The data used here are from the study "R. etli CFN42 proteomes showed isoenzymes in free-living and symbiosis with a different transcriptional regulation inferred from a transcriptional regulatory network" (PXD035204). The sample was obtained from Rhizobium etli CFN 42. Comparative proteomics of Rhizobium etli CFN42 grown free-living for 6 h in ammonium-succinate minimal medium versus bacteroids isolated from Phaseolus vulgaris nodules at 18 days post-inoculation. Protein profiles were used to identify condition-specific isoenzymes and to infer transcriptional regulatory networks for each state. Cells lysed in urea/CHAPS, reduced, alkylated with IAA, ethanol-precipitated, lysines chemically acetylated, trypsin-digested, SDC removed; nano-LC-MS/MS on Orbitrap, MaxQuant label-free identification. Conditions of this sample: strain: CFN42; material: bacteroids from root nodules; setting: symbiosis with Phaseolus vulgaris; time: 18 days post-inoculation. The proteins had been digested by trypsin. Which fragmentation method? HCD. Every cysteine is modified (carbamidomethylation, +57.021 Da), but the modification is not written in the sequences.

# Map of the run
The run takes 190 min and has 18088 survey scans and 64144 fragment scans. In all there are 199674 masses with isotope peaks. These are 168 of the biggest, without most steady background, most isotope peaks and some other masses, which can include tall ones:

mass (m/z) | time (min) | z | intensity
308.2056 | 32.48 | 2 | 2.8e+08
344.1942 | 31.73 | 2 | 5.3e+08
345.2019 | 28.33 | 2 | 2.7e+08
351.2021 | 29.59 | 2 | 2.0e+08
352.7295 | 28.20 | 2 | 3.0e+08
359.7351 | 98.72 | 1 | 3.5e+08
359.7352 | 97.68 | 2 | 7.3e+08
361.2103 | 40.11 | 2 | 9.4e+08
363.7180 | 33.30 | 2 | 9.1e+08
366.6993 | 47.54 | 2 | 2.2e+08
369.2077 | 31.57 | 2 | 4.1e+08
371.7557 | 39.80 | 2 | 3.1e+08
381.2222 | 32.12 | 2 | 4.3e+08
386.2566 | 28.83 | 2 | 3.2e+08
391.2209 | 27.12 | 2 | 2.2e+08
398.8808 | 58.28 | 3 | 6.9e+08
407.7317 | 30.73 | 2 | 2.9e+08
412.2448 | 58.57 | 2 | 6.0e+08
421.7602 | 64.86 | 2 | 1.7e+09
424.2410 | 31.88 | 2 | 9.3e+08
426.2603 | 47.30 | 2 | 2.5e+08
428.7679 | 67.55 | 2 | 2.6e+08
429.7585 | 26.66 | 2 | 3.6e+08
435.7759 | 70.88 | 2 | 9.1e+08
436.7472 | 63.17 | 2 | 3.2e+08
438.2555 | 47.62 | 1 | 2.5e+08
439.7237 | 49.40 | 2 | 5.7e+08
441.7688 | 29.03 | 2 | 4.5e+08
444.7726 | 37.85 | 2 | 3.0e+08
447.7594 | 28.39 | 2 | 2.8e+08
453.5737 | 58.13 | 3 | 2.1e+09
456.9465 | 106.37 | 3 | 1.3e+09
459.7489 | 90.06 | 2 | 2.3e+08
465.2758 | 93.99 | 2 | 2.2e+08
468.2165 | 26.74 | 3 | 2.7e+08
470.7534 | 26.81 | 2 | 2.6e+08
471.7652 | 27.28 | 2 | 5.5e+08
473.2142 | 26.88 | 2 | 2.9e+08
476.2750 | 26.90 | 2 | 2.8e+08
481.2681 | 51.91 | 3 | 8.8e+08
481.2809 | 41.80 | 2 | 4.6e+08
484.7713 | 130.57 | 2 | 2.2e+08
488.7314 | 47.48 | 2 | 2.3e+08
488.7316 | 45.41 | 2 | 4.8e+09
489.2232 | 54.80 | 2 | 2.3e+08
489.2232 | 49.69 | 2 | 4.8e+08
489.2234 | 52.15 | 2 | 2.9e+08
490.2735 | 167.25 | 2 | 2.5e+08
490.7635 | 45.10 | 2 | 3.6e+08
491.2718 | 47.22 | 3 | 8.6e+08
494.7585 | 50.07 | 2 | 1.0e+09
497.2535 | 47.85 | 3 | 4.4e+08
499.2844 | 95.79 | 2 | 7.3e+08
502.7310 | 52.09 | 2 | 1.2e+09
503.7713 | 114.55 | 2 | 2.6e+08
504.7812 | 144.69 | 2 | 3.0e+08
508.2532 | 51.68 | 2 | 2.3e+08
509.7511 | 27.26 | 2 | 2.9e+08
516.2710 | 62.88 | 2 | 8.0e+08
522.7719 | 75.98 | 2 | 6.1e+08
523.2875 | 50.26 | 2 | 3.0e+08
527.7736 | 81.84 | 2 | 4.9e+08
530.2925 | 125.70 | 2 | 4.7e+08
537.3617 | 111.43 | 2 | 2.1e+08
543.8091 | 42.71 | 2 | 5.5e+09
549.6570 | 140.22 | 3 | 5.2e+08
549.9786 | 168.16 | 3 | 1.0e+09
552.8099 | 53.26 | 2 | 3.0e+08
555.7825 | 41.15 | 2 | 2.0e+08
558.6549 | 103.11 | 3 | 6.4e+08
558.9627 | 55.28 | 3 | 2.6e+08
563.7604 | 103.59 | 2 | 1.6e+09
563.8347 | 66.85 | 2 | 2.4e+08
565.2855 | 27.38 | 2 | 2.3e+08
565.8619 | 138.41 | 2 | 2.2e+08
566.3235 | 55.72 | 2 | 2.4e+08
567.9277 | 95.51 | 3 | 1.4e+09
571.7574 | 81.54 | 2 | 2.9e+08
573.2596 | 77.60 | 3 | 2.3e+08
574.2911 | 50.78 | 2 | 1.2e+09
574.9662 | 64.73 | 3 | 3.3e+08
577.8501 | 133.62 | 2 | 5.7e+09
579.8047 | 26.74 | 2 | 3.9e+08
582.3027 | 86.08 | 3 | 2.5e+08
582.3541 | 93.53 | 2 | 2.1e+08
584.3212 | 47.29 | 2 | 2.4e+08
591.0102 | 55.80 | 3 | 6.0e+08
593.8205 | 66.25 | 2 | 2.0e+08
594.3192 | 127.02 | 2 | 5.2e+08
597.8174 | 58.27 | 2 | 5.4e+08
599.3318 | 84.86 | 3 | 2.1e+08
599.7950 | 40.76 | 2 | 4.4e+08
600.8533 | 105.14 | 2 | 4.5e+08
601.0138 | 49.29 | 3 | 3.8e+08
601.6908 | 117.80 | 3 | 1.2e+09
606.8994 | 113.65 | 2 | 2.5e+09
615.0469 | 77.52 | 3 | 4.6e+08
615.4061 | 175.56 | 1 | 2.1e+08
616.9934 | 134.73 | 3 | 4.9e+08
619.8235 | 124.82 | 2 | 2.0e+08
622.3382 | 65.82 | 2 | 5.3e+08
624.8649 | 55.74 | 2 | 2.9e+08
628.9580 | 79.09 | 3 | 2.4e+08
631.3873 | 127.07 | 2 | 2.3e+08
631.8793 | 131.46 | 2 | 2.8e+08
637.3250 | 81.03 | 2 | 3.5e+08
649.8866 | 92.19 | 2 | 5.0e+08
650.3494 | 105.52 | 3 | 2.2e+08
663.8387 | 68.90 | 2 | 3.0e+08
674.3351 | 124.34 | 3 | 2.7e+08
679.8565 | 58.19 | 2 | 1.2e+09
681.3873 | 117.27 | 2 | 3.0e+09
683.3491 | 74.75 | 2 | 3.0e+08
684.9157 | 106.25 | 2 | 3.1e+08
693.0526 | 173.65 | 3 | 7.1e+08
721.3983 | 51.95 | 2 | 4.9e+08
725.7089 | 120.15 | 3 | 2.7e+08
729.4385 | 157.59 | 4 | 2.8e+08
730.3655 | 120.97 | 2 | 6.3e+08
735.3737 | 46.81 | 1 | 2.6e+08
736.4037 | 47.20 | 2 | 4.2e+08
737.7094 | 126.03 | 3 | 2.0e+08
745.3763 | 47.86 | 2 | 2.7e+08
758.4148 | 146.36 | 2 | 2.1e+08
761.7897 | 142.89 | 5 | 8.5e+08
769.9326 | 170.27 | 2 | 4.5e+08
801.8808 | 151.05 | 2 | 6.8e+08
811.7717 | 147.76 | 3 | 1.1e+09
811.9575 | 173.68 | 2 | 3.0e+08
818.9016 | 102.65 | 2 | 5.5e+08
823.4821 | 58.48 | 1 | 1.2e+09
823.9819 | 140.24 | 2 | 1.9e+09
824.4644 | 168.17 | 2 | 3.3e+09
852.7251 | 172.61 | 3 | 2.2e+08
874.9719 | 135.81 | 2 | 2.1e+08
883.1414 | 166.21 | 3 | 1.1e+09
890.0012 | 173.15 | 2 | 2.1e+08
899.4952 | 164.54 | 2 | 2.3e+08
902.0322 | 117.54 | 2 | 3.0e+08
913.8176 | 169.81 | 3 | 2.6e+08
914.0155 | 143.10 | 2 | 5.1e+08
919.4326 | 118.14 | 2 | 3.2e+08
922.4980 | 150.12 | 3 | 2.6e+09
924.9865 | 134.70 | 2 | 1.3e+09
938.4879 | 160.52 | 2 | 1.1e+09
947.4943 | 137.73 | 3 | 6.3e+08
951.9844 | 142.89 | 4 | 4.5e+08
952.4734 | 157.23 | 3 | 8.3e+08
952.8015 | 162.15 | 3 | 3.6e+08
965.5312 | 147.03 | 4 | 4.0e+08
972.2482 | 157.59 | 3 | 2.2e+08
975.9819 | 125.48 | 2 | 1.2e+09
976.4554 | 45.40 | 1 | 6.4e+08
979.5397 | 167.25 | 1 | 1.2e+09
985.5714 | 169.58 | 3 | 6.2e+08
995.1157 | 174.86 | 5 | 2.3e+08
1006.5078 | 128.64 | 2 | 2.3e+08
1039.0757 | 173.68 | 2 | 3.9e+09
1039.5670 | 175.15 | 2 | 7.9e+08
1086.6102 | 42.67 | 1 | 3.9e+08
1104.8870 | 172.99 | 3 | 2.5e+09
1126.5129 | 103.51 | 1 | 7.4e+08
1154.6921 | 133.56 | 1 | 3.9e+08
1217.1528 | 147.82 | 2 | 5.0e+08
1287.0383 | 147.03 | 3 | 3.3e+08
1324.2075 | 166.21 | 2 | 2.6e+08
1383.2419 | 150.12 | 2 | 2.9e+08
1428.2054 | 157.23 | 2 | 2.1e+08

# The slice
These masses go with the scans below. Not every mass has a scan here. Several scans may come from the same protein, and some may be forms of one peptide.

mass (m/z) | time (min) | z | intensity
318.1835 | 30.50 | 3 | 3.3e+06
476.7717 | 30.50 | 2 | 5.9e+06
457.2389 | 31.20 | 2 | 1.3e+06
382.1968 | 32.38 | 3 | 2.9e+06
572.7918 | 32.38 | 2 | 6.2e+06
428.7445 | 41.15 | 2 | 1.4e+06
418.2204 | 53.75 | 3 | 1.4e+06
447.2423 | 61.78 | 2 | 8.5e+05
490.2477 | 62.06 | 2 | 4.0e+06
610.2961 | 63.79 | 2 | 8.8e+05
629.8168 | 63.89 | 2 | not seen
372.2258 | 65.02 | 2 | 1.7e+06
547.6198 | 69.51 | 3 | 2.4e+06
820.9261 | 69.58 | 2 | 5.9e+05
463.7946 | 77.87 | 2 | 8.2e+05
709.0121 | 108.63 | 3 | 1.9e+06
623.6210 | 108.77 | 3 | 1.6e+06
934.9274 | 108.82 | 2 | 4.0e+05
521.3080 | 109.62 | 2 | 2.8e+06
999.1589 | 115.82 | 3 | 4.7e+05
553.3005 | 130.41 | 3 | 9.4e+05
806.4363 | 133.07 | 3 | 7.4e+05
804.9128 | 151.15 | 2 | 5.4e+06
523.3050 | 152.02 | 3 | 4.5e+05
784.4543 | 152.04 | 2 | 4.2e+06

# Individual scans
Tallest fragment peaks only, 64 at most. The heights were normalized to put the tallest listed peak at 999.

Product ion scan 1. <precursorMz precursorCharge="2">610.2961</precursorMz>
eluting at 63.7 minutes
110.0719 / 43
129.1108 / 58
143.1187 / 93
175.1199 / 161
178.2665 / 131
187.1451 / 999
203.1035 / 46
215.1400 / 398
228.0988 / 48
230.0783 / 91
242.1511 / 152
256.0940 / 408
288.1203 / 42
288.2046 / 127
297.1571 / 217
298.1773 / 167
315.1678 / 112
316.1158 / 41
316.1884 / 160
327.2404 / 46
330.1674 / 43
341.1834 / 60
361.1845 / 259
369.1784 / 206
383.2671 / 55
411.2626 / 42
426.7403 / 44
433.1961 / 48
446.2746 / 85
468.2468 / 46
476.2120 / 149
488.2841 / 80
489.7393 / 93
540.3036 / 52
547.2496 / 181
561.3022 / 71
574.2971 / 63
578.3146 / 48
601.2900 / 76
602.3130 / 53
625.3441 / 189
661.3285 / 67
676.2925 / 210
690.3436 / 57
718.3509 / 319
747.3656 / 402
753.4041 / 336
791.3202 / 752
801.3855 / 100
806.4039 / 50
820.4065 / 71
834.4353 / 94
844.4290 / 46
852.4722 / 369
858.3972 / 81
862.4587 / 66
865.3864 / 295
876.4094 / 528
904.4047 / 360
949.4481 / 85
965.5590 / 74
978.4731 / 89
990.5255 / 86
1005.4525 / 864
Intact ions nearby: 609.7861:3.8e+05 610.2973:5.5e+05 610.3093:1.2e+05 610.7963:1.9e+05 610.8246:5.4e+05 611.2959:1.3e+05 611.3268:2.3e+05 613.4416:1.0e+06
Proposed sequence: TLTIDEAN(+0.98)GER
Confidence: 0.99
Annotated peaks: y1 +R (175.1199) | y3 +GE (361.1845) | y4 +N(+0.98) (476.2120) | y5 +A (547.2496) | y6 +E (676.2925) | y7 +D (791.3202) | y8 +I (904.4047) | y9 +T (1005.4525) | b2 +TL (215.1400) | b3 +T (316.1884) | b3-H2O (298.1773) | b4-H2O (411.2626) | a2 (187.1451) | parent-H2O++ (601.2900) | DEA internal (316.1158) | TID internal (330.1674)

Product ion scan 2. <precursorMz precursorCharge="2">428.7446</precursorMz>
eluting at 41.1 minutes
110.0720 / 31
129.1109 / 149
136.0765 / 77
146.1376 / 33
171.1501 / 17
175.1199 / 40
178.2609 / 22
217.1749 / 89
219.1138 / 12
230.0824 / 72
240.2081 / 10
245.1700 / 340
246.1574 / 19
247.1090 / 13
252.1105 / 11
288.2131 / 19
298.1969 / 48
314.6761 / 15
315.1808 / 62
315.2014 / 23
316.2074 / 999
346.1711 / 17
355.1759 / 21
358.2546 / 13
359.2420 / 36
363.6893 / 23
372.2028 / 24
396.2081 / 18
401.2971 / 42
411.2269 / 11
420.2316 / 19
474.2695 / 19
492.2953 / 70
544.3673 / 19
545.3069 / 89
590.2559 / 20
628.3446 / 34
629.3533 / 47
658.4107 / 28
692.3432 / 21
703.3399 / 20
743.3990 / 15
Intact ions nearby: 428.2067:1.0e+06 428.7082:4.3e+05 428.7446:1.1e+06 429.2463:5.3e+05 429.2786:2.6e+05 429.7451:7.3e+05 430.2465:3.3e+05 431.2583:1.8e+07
Proposed sequence: INHGIFR
Confidence: 0.90
Annotated peaks: y1 +R (175.1199) | y4 +GIF (492.2953) | y5 +H (629.3533) | y5++ (315.1808) | y6 +N (743.3990) | y6++ (372.2028) | y6-NH3++ (363.6893) | parent-NH3++ (420.2316) | imm. H (110.0720)

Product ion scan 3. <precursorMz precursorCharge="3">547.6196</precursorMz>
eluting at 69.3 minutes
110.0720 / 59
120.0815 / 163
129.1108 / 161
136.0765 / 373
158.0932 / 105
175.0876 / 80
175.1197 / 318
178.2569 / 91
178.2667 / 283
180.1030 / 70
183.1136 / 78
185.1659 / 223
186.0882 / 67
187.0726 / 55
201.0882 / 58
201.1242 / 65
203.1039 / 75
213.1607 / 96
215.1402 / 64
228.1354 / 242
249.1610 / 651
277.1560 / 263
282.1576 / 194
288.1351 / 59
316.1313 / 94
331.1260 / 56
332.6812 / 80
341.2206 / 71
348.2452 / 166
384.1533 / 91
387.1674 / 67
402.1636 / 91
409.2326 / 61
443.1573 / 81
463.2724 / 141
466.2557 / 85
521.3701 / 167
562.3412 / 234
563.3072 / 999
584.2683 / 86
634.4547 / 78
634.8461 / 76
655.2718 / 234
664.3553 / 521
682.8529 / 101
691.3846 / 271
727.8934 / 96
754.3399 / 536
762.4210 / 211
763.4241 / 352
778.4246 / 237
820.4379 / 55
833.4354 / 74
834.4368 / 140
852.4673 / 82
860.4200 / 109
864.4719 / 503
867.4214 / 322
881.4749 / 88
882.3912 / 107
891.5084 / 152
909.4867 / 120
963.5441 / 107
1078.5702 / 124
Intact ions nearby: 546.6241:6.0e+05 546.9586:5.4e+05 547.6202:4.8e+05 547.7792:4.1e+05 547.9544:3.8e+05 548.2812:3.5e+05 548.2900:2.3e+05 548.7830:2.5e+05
Proposed sequence: IYAGSADVTVTPGPHR
Confidence: 0.99
Annotated peaks: y1 +R (175.1197) | y3 +PH (409.2326) | y4 +G (466.2557) | y5 +P (563.3072) | y5++ (282.1576) | y6 +T (664.3553) | y6++ (332.6812) | y7 +V (763.4241) | y8 +T (864.4719) | y9 +V (963.5441) | y10 +D (1078.5702) | y14++ (682.8529) | b2 +IY (277.1560) | y1-NH3 (158.0932) | b9-H2O (860.4200) | a2 (249.1610) | VT-H2O internal (183.1136) | AD internal (187.0726) | VT internal (201.1242) | GSAD internal (331.1260) | imm. H (110.0720) | imm. Y (136.0765)

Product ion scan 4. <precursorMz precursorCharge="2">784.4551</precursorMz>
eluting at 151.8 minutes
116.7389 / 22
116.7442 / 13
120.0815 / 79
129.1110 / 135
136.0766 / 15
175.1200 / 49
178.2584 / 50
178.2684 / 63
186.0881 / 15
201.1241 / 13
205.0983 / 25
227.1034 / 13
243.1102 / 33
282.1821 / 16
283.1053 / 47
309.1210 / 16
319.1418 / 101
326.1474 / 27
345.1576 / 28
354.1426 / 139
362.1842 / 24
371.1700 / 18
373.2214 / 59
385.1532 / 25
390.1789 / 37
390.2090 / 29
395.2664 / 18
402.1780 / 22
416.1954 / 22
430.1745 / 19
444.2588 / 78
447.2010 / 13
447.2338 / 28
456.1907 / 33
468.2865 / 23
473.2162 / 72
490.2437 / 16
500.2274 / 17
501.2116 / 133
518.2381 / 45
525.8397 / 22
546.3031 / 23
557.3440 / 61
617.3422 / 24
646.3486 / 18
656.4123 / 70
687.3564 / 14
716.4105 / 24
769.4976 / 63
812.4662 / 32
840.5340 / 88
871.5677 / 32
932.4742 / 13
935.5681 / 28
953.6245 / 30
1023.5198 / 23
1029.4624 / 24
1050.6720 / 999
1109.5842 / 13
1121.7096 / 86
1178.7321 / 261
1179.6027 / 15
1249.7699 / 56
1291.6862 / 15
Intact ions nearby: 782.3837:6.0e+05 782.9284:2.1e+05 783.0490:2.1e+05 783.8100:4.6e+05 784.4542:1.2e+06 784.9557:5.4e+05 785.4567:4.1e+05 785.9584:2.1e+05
Proposed sequence: FGNAGAPLALVIAPTR
Confidence: 0.99
Annotated peaks: y1 +R (175.1200) | y3 +PT (373.2214) | y4 +A (444.2588) | y5 +I (557.3440) | y6 +V (656.4123) | y7 +L (769.4976) | y8 +A (840.5340) | y9 +L (953.6245) | y10 +P (1050.6720) | y10++ (525.8397) | y11 +A (1121.7096) | y12 +G (1178.7321) | y13 +A (1249.7699) | b2 +FG (205.0983) | b3 +N (319.1418) | b4 +A (390.1789) | b5 +G (447.2010) | b6 +A (518.2381) | b5-NH3 (430.1745) | b6-H2O (500.2274) | b6-NH3 (501.2116) | a4 (362.1842) | a6 (490.2437) | NA internal (186.0881) | GNA internal (243.1102) | APL internal (282.1821) | PLAL internal (395.2664) | imm. F (120.0815)

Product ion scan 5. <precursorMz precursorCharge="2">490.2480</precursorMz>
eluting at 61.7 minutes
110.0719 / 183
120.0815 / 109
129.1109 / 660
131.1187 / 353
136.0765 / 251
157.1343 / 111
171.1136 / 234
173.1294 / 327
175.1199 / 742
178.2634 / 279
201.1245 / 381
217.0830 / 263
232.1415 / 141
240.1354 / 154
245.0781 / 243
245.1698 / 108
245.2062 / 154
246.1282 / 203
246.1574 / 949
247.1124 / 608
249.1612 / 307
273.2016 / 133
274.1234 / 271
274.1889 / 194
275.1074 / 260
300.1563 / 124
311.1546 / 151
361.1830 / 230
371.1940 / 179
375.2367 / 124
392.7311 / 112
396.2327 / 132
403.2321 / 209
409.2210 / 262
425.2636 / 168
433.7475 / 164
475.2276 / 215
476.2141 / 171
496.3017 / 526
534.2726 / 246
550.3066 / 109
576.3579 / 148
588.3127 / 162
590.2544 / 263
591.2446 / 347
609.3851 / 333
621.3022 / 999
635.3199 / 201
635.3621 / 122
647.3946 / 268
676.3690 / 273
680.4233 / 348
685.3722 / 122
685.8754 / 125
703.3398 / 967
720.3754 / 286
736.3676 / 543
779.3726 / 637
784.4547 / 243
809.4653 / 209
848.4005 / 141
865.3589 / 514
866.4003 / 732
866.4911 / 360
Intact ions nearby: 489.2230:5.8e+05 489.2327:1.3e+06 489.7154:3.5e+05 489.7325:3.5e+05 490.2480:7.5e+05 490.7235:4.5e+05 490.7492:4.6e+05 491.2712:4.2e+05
Proposed sequence: LSGTPDFSR
Confidence: 0.98
Annotated peaks: y1 +R (175.1199) | y3 +FS (409.2210) | y5 +PD (621.3022) | y5++ (311.1546) | y7 +GT (779.3726) | y8 +S (866.4003) | b2 +LS (201.1245) | y8-H2O (848.4005) | b3-H2O (240.1354) | a2 (173.1294) | imm. F (120.0815)
Likely also present: LCIDNDAR, 2+, precursor 488.73. Ions: y2 (246.1574) | b2 (274.1234) | y3 (361.1830) | y4 (475.2276) | y5 (590.2544) | y6 (703.3398)

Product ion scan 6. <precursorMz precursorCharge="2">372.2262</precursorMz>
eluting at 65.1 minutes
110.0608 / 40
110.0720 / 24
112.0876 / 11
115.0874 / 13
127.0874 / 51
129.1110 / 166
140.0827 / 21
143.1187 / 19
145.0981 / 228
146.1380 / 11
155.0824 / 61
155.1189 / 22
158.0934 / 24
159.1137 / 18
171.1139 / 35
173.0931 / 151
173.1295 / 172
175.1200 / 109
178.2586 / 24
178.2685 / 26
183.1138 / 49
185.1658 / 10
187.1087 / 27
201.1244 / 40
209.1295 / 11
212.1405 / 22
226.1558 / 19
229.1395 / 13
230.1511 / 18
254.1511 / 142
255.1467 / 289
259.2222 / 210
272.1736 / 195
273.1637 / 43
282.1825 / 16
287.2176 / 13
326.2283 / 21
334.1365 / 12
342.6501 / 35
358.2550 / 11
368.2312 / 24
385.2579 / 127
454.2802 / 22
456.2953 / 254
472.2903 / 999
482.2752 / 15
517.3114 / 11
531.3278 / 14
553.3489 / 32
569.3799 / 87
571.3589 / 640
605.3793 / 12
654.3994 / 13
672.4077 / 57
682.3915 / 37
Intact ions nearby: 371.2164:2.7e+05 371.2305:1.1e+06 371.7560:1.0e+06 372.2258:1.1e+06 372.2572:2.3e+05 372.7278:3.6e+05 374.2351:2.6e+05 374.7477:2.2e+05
Proposed sequence: LSASLPR
Confidence: 0.98
Annotated peaks: y1 +R (175.1200) | y2 +P (272.1736) | y3 +L (385.2579) | y4 +S (472.2903) | b2 +LS (201.1244) | y1-NH3 (158.0934) | y2-NH3 (255.1467) | y3-NH3 (368.2312) | y4-H2O (454.2802) | b2-H2O (183.1138) | b3-H2O (254.1511) | a2 (173.1295) | imm. R-NH3 (112.0876)

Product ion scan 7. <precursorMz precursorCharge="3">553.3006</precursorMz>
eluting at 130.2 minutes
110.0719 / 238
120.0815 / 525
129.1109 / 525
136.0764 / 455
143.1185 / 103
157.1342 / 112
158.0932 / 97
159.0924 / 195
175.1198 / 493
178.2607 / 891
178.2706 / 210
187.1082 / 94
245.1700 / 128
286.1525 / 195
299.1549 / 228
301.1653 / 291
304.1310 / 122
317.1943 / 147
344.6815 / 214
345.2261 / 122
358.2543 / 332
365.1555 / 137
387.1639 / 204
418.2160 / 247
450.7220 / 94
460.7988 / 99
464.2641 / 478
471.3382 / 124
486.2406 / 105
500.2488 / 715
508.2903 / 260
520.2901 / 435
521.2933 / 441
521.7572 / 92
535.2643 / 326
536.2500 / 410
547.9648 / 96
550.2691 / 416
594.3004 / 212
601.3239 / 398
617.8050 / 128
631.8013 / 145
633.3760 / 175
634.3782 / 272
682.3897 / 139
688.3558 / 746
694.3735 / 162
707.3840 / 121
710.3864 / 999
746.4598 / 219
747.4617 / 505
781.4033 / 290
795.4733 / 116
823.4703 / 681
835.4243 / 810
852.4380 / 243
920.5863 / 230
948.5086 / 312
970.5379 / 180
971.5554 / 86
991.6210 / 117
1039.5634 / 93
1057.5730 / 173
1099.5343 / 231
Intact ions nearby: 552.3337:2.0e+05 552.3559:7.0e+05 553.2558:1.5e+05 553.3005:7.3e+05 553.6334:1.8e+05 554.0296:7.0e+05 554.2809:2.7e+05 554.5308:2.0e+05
Proposed sequence: RDDIPLLFSHFAAR
Confidence: 0.99
Annotated peaks: y1 +R (175.1198) | y3 +AA (317.1943) | y4 +F (464.2641) | y5 +H (601.3239) | y5++ (301.1653) | y6 +S (688.3558) | y6++ (344.6815) | y7 +F (835.4243) | y7++ (418.2160) | y8 +L (948.5086) | b3 +RDD (387.1639) | b4 +I (500.2488) | b5++ +P (299.1549) | b6 +L (710.3864) | b7 +L (823.4703) | b8 +F (970.5379) | b9 +S (1057.5730) | y1-NH3 (158.0932) | b9-H2O (1039.5634) | b9-H2O++ (520.2901) | a6 (682.3897) | a7 (795.4733) | imm. H (110.0719) | imm. F (120.0815)
Likely also present: DVPHSHGVAAAGYVASWYAVR, 4+, precursor 554.03. Ions: y3 (345.2261) | y4 (508.2903) | b5 (536.2500) | y5 (694.3735) | y6 (781.4033) | y7 (852.4380) | b12 (1099.5343)

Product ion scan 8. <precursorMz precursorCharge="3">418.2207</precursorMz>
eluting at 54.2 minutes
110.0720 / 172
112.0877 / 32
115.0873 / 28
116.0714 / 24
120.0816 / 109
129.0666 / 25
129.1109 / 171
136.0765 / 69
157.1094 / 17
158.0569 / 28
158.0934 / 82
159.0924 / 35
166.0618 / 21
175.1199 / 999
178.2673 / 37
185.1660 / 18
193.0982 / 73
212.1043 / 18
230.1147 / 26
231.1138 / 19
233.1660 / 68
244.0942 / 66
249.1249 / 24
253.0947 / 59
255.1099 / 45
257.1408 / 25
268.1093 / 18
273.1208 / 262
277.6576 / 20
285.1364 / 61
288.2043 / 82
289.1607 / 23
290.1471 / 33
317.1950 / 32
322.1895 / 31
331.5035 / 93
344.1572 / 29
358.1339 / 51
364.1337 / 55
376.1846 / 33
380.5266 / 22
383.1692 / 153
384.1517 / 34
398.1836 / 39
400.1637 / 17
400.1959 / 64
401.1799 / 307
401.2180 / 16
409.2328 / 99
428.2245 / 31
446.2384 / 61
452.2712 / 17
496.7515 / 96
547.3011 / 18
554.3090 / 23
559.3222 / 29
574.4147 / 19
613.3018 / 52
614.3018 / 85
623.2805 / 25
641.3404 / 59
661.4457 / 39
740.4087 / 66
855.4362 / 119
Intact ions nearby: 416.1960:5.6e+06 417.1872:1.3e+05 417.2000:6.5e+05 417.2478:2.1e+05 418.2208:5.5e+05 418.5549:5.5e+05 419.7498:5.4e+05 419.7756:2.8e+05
Proposed sequence: LFHDVSHELR
Confidence: 0.99
Annotated peaks: y1 +R (175.1199) | y2 +L (288.2043) | y4 +HE (554.3090) | y4++ (277.6576) | y5 +S (641.3404) | y6 +V (740.4087) | y7 +D (855.4362) | y7++ (428.2245) | y8++ +H (496.7515) | y8+++ (331.5035) | y9+++ +F (380.5266) | y1-H2O (157.1094) | y1-NH3 (158.0934) | a2 (233.1660) | HD internal (253.0947) | FH-CO internal (257.1408) | FH internal (285.1364) | FHD internal (400.1637) | imm. H (110.0720) | imm. R-NH3 (112.0877) | imm. F (120.0816)

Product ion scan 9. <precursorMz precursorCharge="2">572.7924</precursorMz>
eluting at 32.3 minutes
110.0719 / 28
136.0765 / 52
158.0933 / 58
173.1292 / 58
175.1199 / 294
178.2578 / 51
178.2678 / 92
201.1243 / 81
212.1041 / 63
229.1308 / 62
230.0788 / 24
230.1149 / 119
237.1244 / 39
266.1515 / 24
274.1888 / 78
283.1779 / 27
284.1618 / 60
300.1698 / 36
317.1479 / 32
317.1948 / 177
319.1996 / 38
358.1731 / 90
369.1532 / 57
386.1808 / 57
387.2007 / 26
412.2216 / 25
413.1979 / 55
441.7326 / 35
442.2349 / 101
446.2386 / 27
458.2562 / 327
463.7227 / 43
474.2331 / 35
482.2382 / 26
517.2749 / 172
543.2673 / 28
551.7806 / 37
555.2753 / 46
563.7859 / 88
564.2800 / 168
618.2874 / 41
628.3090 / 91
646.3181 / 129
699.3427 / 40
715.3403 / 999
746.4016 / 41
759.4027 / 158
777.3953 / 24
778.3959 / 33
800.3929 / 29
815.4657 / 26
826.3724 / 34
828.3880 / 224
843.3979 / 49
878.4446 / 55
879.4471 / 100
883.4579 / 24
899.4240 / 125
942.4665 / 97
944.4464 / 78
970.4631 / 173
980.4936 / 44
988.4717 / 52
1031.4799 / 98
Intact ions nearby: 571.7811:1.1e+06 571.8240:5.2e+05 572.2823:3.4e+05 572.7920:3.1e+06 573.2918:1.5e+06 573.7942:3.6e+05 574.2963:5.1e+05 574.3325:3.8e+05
Proposed sequence: GGDRLEAEAAR
Confidence: 0.99
Annotated peaks: y1 +R (175.1199) | y3 +AA (317.1948) | y4 +E (446.2386) | y5 +A (517.2749) | y6 +E (646.3181) | y7 +L (759.4027) | y8++ +R (458.2562) | b3 +GGD (230.0788) | b4 +R (386.1808) | b6 +LE (628.3090) | b7 +A (699.3427) | b8 +E (828.3880) | b9 +A (899.4240) | b10 +A (970.4631) | y1-NH3 (158.0933) | y2-NH3 (229.1308) | y3-NH3 (300.1698) | b4-NH3 (369.1532) | b5-NH3 (482.2382) | a8 (800.3929) | a10 (942.4665) | parent-H2O++ (563.7859) | parent-NH3++ (564.2800)

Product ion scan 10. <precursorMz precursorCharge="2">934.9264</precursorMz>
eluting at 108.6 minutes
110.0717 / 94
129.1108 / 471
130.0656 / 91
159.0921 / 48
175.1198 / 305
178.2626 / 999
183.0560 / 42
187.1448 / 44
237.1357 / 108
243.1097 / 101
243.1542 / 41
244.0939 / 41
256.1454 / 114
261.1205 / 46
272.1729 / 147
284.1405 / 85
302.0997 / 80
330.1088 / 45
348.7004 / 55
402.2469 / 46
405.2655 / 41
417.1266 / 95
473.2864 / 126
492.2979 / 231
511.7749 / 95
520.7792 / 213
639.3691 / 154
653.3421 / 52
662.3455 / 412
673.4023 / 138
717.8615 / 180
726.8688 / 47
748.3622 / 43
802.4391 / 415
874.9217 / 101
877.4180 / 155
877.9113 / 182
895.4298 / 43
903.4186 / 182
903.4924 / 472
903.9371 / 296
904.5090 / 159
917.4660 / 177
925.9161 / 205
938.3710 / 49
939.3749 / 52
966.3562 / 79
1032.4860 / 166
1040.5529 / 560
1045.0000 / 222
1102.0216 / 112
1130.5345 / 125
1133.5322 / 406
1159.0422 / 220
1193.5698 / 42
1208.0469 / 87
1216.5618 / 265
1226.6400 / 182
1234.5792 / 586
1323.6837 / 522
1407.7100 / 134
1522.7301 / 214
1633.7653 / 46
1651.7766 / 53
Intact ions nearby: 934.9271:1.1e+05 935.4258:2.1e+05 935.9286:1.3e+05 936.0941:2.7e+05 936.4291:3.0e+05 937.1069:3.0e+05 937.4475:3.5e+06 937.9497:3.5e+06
Proposed sequence: DGEDEPWHTESIAGGIR
Confidence: 0.99
Annotated peaks: y1 +R (175.1198) | y4 +GGI (402.2469) | y5 +A (473.2864) | y7 +SI (673.4023) | y8 +E (802.4391) | y9 +T (903.4924) | y10 +H (1040.5529) | y10++ (520.7792) | y11 +W (1226.6400) | y12 +P (1323.6837) | y12++ (662.3455) | y13++ +E (726.8688) | y16++ +GED (877.4180) | b3 +DGE (302.0997) | b4 +D (417.1266) | b8 (966.3562) | y10-H2O++ (511.7749) | y12-H2O++ (653.3421) | y13-H2O++ (717.8615) | a8 (938.3710) | parent-H2O++ (925.9161) | imm. H (110.0717) | imm. W (159.0921) | a8 iso1 (939.3749)

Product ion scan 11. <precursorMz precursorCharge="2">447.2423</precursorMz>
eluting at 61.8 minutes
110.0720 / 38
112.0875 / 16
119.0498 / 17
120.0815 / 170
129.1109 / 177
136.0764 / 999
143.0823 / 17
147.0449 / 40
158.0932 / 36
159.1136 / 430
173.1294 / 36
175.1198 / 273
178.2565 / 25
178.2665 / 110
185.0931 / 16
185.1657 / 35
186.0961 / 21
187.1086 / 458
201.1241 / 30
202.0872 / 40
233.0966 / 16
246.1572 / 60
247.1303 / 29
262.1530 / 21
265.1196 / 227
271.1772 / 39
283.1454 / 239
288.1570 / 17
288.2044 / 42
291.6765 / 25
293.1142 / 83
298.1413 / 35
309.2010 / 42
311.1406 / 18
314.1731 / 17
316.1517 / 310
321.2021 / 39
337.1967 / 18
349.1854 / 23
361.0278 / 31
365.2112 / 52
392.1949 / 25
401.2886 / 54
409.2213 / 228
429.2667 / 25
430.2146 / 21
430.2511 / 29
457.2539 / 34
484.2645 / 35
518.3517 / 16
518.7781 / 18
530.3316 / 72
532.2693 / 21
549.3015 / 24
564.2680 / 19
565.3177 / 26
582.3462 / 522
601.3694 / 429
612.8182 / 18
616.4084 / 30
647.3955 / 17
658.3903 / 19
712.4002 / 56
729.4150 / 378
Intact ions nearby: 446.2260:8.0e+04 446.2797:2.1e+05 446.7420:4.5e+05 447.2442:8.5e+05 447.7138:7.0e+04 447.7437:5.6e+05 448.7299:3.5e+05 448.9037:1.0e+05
Proposed sequence: YEAEIIR
Confidence: 0.99
Annotated peaks: y1 +R (175.1198) | y2 +I (288.2044) | y3 +I (401.2886) | y4 +E (530.3316) | y5 +A (601.3694) | b2 +YE (293.1142) | y1-NH3 (158.0932) | y2-NH3 (271.1772) | y6-H2O (712.4002) | a2 (265.1196) | AEI internal (314.1731) | imm. R-NH3 (112.0875) | imm. Y (136.0764)

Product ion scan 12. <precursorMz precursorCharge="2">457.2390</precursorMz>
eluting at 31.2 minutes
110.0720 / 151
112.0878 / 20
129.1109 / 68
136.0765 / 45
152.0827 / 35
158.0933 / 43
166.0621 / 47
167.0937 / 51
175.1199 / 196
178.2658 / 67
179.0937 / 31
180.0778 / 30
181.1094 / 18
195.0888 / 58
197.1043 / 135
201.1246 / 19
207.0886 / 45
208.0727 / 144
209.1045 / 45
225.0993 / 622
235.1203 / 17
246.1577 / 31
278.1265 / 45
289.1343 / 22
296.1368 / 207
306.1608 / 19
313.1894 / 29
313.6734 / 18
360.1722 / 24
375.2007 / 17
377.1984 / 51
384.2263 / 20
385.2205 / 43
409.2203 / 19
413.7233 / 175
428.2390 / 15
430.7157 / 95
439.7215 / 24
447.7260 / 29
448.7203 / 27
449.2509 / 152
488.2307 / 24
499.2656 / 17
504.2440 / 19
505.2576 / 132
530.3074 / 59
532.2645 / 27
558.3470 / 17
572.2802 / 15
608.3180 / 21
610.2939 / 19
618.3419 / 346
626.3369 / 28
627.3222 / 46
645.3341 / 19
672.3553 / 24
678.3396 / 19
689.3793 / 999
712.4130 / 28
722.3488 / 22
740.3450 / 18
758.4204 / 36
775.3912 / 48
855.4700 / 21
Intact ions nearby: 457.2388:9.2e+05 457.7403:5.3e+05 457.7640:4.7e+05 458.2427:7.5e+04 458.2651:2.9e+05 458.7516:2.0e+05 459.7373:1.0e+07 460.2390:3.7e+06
Proposed sequence: SHALQAMR
Confidence: 0.99
Annotated peaks: y1 +R (175.1199) | y2 +M (306.1608) | y3 +A (377.1984) | y4 +Q (505.2576) | y5 +L (618.3419) | y6 +A (689.3793) | y7++ +H (413.7233) | b2 +SH (225.0993) | b3 +A (296.1368) | b4 +L (409.2203) | b6 +QA (608.3180) | y1-NH3 (158.0933) | y2-NH3 (289.1343) | y3-NH3 (360.1722) | y4-NH3 (488.2307) | y6-NH3 (672.3553) | b2-H2O (207.0886) | b3-H2O (278.1265) | a2 (197.1043) | HA-CO internal (181.1094) | HA internal (209.1045) | ALQ internal (313.1894) | ALQA internal (384.2263) | imm. H (110.0720) | imm. R-NH3 (112.0878)
Likely also present: RIDNQLR, 2+, precursor 457.76. Ions: b3 (385.2205) | b4 (499.2656) | y4 (530.3074) | b5 (627.3222) | y5 (645.3341) | y6 (758.4204)

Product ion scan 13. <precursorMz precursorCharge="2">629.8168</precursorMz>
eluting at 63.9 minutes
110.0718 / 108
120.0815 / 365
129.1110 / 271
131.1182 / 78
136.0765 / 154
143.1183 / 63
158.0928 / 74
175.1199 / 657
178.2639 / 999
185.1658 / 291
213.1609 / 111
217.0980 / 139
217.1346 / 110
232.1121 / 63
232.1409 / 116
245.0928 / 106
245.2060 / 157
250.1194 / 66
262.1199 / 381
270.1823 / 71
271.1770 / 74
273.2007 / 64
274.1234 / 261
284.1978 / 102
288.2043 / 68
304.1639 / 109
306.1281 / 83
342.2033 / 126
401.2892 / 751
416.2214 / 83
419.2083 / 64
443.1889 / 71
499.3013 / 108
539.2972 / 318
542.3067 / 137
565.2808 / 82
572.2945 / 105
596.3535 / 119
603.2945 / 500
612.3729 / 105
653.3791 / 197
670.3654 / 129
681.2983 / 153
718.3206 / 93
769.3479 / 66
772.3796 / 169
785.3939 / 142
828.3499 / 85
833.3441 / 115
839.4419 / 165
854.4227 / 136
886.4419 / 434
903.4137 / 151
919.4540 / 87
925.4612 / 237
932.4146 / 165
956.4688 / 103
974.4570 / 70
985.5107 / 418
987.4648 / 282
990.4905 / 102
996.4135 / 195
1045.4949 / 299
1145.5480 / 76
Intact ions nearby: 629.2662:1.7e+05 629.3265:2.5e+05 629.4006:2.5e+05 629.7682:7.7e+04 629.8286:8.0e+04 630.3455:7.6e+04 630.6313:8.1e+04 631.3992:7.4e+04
Proposed sequence: ICVTDQGPGVGR
Confidence: 0.99
Annotated peaks: y1 +R (175.1199) | y2 +G (232.1409) | y6 (542.3067) | y7 +Q (670.3654) | y8 +D (785.3939) | y9 +T (886.4419) | y10 +V (985.5107) | y11 +C (1145.5480) | b2 +IC (274.1234) | y1-NH3 (158.0928)
Likely also present: FNYDDPSPM(+15.99)R, 2+, precursor 629.27. Ions: b2 (262.1199) | y3 (419.2083) | y5 (603.2945) | y6 (718.3206) | y7 (833.3441) | y8 (996.4135)

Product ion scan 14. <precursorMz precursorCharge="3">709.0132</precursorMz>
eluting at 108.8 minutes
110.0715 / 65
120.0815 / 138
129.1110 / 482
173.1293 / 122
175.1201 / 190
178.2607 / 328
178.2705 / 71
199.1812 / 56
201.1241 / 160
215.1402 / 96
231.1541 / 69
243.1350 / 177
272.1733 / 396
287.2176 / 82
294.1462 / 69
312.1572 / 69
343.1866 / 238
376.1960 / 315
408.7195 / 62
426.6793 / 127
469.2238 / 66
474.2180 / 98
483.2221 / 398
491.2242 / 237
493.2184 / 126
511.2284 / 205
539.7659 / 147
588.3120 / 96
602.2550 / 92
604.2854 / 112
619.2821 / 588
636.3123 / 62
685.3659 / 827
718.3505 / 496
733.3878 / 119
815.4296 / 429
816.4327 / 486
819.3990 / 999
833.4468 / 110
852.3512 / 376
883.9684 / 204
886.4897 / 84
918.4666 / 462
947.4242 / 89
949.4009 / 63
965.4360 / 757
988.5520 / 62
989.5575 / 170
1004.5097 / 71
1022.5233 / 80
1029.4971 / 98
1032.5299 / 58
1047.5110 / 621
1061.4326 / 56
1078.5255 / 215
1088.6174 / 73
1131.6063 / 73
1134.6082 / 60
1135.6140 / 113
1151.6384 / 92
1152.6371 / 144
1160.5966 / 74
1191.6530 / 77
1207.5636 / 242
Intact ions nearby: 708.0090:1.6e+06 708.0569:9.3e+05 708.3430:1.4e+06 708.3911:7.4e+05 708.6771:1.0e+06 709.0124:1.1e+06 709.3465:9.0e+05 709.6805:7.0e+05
Proposed sequence: TNHSAPEDLIEVTVQDGGSR
Confidence: 0.99
Annotated peaks: y1 +R (175.1201) | y4 +GGS (376.1960) | y5 +D (491.2242) | y6 +Q (619.2821) | y7 +V (718.3505) | y8 +T (819.3990) | y9 +V (918.4666) | y10 +E (1047.5110) | y11 +I (1160.5966) | b5 (511.2284) | b8 +PED (852.3512) | b8++ (426.6793) | b9 +L (965.4360) | b9++ (483.2221) | b10 +I (1078.5255) | b10++ (539.7659) | b11 +E (1207.5636) | b11++ (604.2854) | y6-NH3 (602.2550) | y10-H2O (1029.4971) | b5-H2O (493.2184) | b9-H2O (947.4242) | b9-H2O++ (474.2180) | VT-CO internal (173.1293) | VT internal (201.1241) | IE-CO internal (215.1402) | IE internal (243.1350) | imm. H (110.0715)

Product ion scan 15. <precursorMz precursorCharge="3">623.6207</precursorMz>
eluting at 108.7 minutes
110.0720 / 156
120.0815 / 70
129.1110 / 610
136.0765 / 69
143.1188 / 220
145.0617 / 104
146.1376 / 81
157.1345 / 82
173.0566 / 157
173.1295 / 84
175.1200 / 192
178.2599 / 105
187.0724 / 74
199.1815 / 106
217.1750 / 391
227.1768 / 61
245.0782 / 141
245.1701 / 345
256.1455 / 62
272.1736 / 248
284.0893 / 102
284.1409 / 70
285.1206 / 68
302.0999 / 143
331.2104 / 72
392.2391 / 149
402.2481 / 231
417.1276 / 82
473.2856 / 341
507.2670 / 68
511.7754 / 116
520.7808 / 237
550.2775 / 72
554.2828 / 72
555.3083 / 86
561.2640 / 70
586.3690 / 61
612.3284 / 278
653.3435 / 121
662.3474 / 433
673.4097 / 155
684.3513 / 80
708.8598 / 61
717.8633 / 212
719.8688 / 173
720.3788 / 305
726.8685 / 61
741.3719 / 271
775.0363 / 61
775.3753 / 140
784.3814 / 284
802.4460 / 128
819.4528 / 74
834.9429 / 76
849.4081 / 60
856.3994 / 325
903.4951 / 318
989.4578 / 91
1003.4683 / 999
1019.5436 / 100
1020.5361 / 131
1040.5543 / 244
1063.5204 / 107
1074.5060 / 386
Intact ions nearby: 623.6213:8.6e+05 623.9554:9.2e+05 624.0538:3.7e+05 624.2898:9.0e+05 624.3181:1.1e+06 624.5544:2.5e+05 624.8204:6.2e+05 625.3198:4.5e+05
The same neutral mass as scan 10, at another charge and at about the same time. Recurring here: that scan's y4, y5, y8, y9, y10, y10++, y12++ and y13++.
Proposed sequence: DGEDEPWHTESIAGGIR
Confidence: 0.99
Annotated peaks: y1 +R (175.1200) | y4 +GGI (402.2481) | y5 +A (473.2856) | y6 +I (586.3690) | y8 +ES (802.4460) | y9 +T (903.4951) | y10 +H (1040.5543) | y10++ (520.7808) | y12++ +PW (662.3474) | y13++ +E (726.8685) | y14++ +D (784.3814) | b2 +DG (173.0566) | b3 +E (302.0999) | b4 +D (417.1276) | y10-H2O++ (511.7754) | y12-H2O++ (653.3435) | y13-H2O++ (717.8633) | y14-H2O++ (775.3753) | b3-H2O (284.0893) | a2 (145.0617) | imm. H (110.0720)

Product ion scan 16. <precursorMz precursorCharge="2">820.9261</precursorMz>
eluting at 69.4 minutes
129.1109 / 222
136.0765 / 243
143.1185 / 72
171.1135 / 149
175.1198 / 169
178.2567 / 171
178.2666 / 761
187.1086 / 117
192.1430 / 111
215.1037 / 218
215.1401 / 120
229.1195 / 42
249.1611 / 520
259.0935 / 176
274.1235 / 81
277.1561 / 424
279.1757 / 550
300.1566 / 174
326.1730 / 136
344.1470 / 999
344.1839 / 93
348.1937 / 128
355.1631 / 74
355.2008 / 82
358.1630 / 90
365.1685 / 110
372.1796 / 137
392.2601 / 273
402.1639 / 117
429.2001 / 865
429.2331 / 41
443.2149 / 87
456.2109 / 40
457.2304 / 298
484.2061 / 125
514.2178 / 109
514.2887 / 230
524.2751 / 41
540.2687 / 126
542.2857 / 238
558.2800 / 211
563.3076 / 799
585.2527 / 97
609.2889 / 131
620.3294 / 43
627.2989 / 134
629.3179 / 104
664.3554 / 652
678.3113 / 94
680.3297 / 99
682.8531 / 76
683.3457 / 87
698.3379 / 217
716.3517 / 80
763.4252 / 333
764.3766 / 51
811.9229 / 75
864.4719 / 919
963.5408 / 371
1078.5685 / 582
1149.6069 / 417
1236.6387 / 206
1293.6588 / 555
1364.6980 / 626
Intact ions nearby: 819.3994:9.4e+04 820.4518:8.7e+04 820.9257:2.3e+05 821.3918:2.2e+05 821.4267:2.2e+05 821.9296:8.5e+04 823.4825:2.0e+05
Same neutral mass as scan 3, at another charge and at about the same time. The peaks in common include that scan's y1, y5, y6, y7, y8, y9, y10 and y14++.
Proposed sequence: IYAGSADVTVTPGPHR
Confidence: 0.99
Annotated peaks: y1 +R (175.1198) | y5 (563.3076) | y6 +T (664.3554) | y7 +V (763.4252) | y8 +T (864.4719) | y9 +V (963.5408) | y10 +D (1078.5685) | y11 +A (1149.6069) | y12 +S (1236.6387) | y13 +G (1293.6588) | y14 +A (1364.6980) | y14++ (682.8531) | b2 +IY (277.1561) | b3 +A (348.1937) | b7 (678.3113) | a2 (249.1611) | parent-H2O++ (811.9229) | DV-CO internal (187.1086) | DV internal (215.1037) | VTPG internal (355.2008) | imm. Y (136.0765)

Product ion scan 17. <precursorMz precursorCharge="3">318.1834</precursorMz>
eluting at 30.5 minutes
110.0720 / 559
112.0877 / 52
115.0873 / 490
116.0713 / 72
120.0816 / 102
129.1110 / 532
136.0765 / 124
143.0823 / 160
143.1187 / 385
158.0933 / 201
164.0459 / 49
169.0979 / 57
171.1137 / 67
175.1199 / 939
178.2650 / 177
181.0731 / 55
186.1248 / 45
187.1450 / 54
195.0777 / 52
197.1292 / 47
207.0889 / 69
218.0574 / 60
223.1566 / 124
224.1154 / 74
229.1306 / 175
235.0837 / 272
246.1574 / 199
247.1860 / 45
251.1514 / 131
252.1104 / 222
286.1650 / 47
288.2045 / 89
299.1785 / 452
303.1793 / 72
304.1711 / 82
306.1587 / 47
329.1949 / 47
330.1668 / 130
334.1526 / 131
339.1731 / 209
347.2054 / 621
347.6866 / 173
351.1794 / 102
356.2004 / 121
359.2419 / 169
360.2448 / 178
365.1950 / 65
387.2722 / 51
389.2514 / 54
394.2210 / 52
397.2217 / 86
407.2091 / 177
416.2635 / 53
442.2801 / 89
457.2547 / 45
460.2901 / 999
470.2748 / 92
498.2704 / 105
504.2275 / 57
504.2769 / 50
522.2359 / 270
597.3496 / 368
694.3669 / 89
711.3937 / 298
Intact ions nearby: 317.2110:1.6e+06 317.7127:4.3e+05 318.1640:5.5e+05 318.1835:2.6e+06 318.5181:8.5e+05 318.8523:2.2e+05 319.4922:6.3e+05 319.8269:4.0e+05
Proposed sequence: AAVNHLTAR
Confidence: 0.99
Annotated peaks: y1 +R (175.1199) | y2 +A (246.1574) | y3 +T (347.2054) | y4 +L (460.2901) | y5 +H (597.3496) | y5++ (299.1785) | y6 +N (711.3937) | y6++ (356.2004) | b2 +AA (143.0823) | y1-NH3 (158.0933) | y2-NH3 (229.1306) | y3-H2O (329.1949) | y4-H2O (442.2801) | y6-NH3 (694.3669) | y6-NH3++ (347.6866) | y7-NH3++ (397.2217) | a2 (115.0873) | AV-CO internal (143.1187) | AV internal (171.1137) | HL-CO internal (223.1566) | NH-CO internal (224.1154) | HL internal (251.1514) | NH internal (252.1104) | VNH internal (351.1794) | NHL internal (365.1950) | imm. H (110.0720) | imm. R-NH3 (112.0877)

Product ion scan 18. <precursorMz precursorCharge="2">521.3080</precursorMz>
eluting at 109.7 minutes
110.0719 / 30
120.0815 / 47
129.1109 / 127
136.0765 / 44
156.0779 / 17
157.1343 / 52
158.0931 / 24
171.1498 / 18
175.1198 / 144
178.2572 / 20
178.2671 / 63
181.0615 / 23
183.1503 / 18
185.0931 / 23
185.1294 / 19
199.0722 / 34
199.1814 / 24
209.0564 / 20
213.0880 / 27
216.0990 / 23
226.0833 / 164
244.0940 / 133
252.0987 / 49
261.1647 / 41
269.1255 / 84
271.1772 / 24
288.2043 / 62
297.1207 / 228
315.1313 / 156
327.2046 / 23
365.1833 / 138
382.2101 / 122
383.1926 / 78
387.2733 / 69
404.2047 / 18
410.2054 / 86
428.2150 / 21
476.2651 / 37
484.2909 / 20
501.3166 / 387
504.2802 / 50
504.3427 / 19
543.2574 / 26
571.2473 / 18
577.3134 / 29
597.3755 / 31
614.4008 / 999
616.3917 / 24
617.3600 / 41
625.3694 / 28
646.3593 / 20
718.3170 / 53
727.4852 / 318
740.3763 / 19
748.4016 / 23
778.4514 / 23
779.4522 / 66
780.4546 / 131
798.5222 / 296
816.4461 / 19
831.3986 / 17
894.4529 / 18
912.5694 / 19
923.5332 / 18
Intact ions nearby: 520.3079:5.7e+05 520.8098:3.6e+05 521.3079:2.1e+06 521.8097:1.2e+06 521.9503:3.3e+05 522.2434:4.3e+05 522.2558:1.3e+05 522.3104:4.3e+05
Proposed sequence: ENAIINVLR
Confidence: 0.99
Annotated peaks: y1 +R (175.1198) | y2 +L (288.2043) | y3 +V (387.2733) | y4 +N (501.3166) | y5 +I (614.4008) | y6 +I (727.4852) | y7 +A (798.5222) | y8 +N (912.5694) | b2 +EN (244.0940) | b3 +A (315.1313) | b4 +I (428.2150) | y1-NH3 (158.0931) | y2-NH3 (271.1772) | y4-NH3 (484.2909) | y5-NH3 (597.3755) | b2-H2O (226.0833) | b3-H2O (297.1207) | b4-H2O (410.2054) | a2 (216.0990) | AI-CO internal (157.1343) | AI internal (185.1294) | INV internal (327.2046)

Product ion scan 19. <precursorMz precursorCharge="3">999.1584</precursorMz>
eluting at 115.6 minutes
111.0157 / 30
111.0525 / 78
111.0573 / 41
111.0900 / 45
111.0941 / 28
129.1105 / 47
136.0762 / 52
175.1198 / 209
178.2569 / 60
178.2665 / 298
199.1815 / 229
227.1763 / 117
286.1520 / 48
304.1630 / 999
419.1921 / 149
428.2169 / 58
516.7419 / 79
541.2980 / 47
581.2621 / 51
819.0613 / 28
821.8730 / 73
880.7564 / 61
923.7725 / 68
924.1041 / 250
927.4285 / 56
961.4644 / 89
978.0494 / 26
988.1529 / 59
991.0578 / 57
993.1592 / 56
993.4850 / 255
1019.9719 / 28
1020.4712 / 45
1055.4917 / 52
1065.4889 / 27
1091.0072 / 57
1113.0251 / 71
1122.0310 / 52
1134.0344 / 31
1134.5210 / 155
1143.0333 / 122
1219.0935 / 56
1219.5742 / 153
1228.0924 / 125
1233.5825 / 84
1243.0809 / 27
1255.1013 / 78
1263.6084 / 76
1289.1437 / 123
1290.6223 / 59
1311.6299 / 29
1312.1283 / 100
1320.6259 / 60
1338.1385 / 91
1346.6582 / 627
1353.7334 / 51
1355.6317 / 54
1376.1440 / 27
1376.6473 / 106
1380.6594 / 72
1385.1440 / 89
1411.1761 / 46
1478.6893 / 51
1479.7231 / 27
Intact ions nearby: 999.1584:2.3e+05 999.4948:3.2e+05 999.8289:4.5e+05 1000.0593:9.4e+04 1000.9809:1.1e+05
Proposed sequence: LLENAGISAAWARPPSAEEVNERDDER
Confidence: 0.90
Annotated peaks: y1 +R (175.1198) | y2 +E (304.1630) | y3 +D (419.1921) | y8++ (516.7419) | y9++ +E (581.2621) | y14++ (821.8730) | y20++ (1143.0333) | y22++ +GI (1228.0924) | y23++ +A (1263.6084) | y24++ +N (1320.6259) | y24+++ (880.7564) | y25++ +E (1385.1440) | y25+++ (923.7725) | y26+++ +L (961.4644) | b2 +LL (227.1763) | b5 +ENA (541.2980) | b13 (1353.7334) | b24++ (1289.1437) | b25++ +D (1346.6582) | b26++ +E (1411.1761) | y2-H2O (286.1520) | y17-NH3++ (1019.9719) | y18-NH3++ (1055.4917) | y19-NH3++ (1091.0072) | y20-H2O++ (1134.0344) | y20-NH3++ (1134.5210) | y22-H2O++ (1219.0935) | y22-NH3++ (1219.5742) | y23-NH3++ (1255.1013) | y24-H2O++ (1311.6299) | y25-H2O++ (1376.1440) | y25-NH3++ (1376.6473) | b25-NH3++ (1338.1385) | a2 (199.1815) | parent-H2O+++ (993.1592) | parent-NH3+++ (993.4850) | LENA internal (428.2169) | y17-NH3++ iso1 (1020.4712)

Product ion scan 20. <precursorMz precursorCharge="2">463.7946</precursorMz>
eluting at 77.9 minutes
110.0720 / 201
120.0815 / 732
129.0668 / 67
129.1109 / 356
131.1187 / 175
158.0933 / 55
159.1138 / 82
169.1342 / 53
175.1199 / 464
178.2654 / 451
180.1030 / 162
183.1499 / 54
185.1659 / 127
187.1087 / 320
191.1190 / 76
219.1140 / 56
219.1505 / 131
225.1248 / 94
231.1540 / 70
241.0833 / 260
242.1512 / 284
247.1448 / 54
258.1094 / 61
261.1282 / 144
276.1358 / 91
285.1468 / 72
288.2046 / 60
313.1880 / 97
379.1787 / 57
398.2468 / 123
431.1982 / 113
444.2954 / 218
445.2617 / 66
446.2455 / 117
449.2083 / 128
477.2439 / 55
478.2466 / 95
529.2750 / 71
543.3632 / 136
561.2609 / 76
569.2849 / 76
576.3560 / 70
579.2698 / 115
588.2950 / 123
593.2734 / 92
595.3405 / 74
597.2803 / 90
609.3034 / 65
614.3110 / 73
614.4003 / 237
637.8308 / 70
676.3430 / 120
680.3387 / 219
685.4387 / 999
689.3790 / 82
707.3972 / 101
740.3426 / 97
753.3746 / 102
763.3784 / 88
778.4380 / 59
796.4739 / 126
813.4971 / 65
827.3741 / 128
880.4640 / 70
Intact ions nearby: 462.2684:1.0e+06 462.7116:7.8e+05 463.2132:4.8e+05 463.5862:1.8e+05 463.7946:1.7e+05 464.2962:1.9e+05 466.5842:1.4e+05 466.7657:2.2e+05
Proposed sequence: LQAAVGVLR
Confidence: 0.99
Annotated peaks: y1 +R (175.1199) | y2 +L (288.2046) | y4 +GV (444.2954) | y5 +V (543.3632) | y6 +A (614.4003) | y7 +A (685.4387) | y8 +Q (813.4971) | b2 +LQ (242.1512) | b3 +A (313.1880) | y1-NH3 (158.0933) | y8-NH3 (796.4739) | b2-NH3 (225.1248)

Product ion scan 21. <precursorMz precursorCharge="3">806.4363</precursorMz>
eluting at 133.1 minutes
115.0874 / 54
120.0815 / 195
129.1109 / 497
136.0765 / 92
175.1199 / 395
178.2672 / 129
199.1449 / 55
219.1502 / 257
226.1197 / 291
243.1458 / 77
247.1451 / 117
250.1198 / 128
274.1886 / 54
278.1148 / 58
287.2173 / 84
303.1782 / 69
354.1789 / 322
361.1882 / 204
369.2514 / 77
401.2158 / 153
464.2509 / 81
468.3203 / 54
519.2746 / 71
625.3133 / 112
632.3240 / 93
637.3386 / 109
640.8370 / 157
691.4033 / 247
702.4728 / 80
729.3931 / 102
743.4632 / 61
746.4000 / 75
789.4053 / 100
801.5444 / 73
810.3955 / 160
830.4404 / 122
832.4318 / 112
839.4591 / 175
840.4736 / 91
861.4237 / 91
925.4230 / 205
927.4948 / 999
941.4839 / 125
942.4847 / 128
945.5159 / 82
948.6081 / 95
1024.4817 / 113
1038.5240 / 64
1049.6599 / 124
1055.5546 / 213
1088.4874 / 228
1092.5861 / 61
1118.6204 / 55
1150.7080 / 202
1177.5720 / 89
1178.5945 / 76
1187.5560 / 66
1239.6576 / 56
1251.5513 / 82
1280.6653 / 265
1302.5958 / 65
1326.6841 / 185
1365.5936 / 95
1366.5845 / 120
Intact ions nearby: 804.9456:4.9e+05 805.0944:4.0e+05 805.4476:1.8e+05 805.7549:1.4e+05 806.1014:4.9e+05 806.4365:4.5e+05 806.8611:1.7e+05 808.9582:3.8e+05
Proposed sequence: VVLGVEGGGAPSLPQQPTGGTLPER isolated at M+1
Confidence: 0.90
Annotated peaks: y1 +R (175.1199) | y3 +PE (401.2158) | y7 (729.3931) | y8 +T (830.4404) | y9 +P (927.4948) | y9++ (464.2509) | y10 +Q (1055.5546) | y12 +PQ (1280.6653) | y12++ (640.8370) | b2 +VV (199.1449) | b4 +LG (369.2514) | b5 +V (468.3203) | b10 (839.4591) | y10-NH3 (1038.5240) | y10-H2O++ (519.2746) | y12-NH3++ (632.3240) | b13-H2O (1118.6204) | GAP internal (226.1197) | PQQ internal (354.1789)

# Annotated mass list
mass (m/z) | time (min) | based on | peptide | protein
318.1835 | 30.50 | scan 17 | AAVNHLTAR | deaD
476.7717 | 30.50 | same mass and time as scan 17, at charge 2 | AAVNHLTAR | deaD
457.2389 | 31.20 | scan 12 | SHALQAMR | deaD
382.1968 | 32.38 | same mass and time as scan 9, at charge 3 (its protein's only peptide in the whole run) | GGDRLEAEAAR | Probable short-chain alcohol dehydrogenase protein (Q2K4V8) (rests on one peptide)
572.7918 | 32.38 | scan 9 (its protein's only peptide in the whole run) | GGDRLEAEAAR | Probable short-chain alcohol dehydrogenase protein (Q2K4V8) (rests on one peptide)
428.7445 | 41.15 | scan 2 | INHGIFR | Hypothetical conserved protein (Q2KBU0)
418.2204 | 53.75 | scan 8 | LFHDVSHELR | histidine kinase (Q2K1A1)
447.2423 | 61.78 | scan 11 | YEAEIIR | dctD
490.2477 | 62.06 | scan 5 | LSGTPDFSR | deaD
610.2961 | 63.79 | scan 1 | TLTIDEAN(+0.98)GER | Hypothetical conserved protein (Q2KBU0)
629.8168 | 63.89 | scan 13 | ICVTDQGPGVGR | histidine kinase (Q2K1A1)
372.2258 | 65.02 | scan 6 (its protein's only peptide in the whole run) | LSASLPR | repC-3 (rests on one peptide)
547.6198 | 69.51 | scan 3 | IYAGSADVTVTPGPHR | Hypothetical conserved protein (Q2KBU0)
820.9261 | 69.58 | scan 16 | IYAGSADVTVTPGPHR | Hypothetical conserved protein (Q2KBU0)
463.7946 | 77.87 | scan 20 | LQAAVGVLR | histidine kinase (Q2K1A1)
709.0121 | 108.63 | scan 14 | TNHSAPEDLIEVTVQDGGSR | deaD
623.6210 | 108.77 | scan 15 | DGEDEPWHTESIAGGIR | Hypothetical conserved protein (Q2KBU0)
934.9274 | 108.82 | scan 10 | DGEDEPWHTESIAGGIR | Hypothetical conserved protein (Q2KBU0)
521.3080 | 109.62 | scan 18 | ENAIINVLR | deaD
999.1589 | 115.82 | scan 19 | LLENAGISAAWARPPSAEEVNERDDER | deaD
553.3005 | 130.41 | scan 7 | RDDIPLLFSHFAAR | dctD
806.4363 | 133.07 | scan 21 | VVLGVEGGGAPSLPQQPTGGTLPER isolated at M+1 | dctD
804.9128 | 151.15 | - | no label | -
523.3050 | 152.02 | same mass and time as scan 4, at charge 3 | FGNAGAPLALVIAPTR | deaD
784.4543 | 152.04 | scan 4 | FGNAGAPLALVIAPTR | deaD

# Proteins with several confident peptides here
- Scans 1, 2, 3, 10, 15 and 16: 4 peptides of Hypothetical conserved protein (RHE_CH00885, Q2KBU0). These scans cover residues 57-63, 89-121 and 353-363 of its 643 residues.
- Scans 4, 5, 12, 14, 17, 18 and 19: 7 peptides of ATP-dependent RNA helicase protein (deaD, Q2K875). These scans cover residues 69-84, 232-240, 255-263, 284-291, 359-385, 426-445 and 542-550 of its 651 residues.
- Scans 7, 11 and 21: 3 peptides of C4-dicarboxylate transport transcriptional regulatory protein DctD (dctD, Q2K5Z6). These scans cover residues 320-333, 372-396 and 400-406 of its 448 residues.
- Scans 8, 13 and 20: 3 peptides of histidine kinase (RHE_PC00058, Q2K1A1). These scans cover residues 206-215, 221-229 and 350-361 of its 431 residues.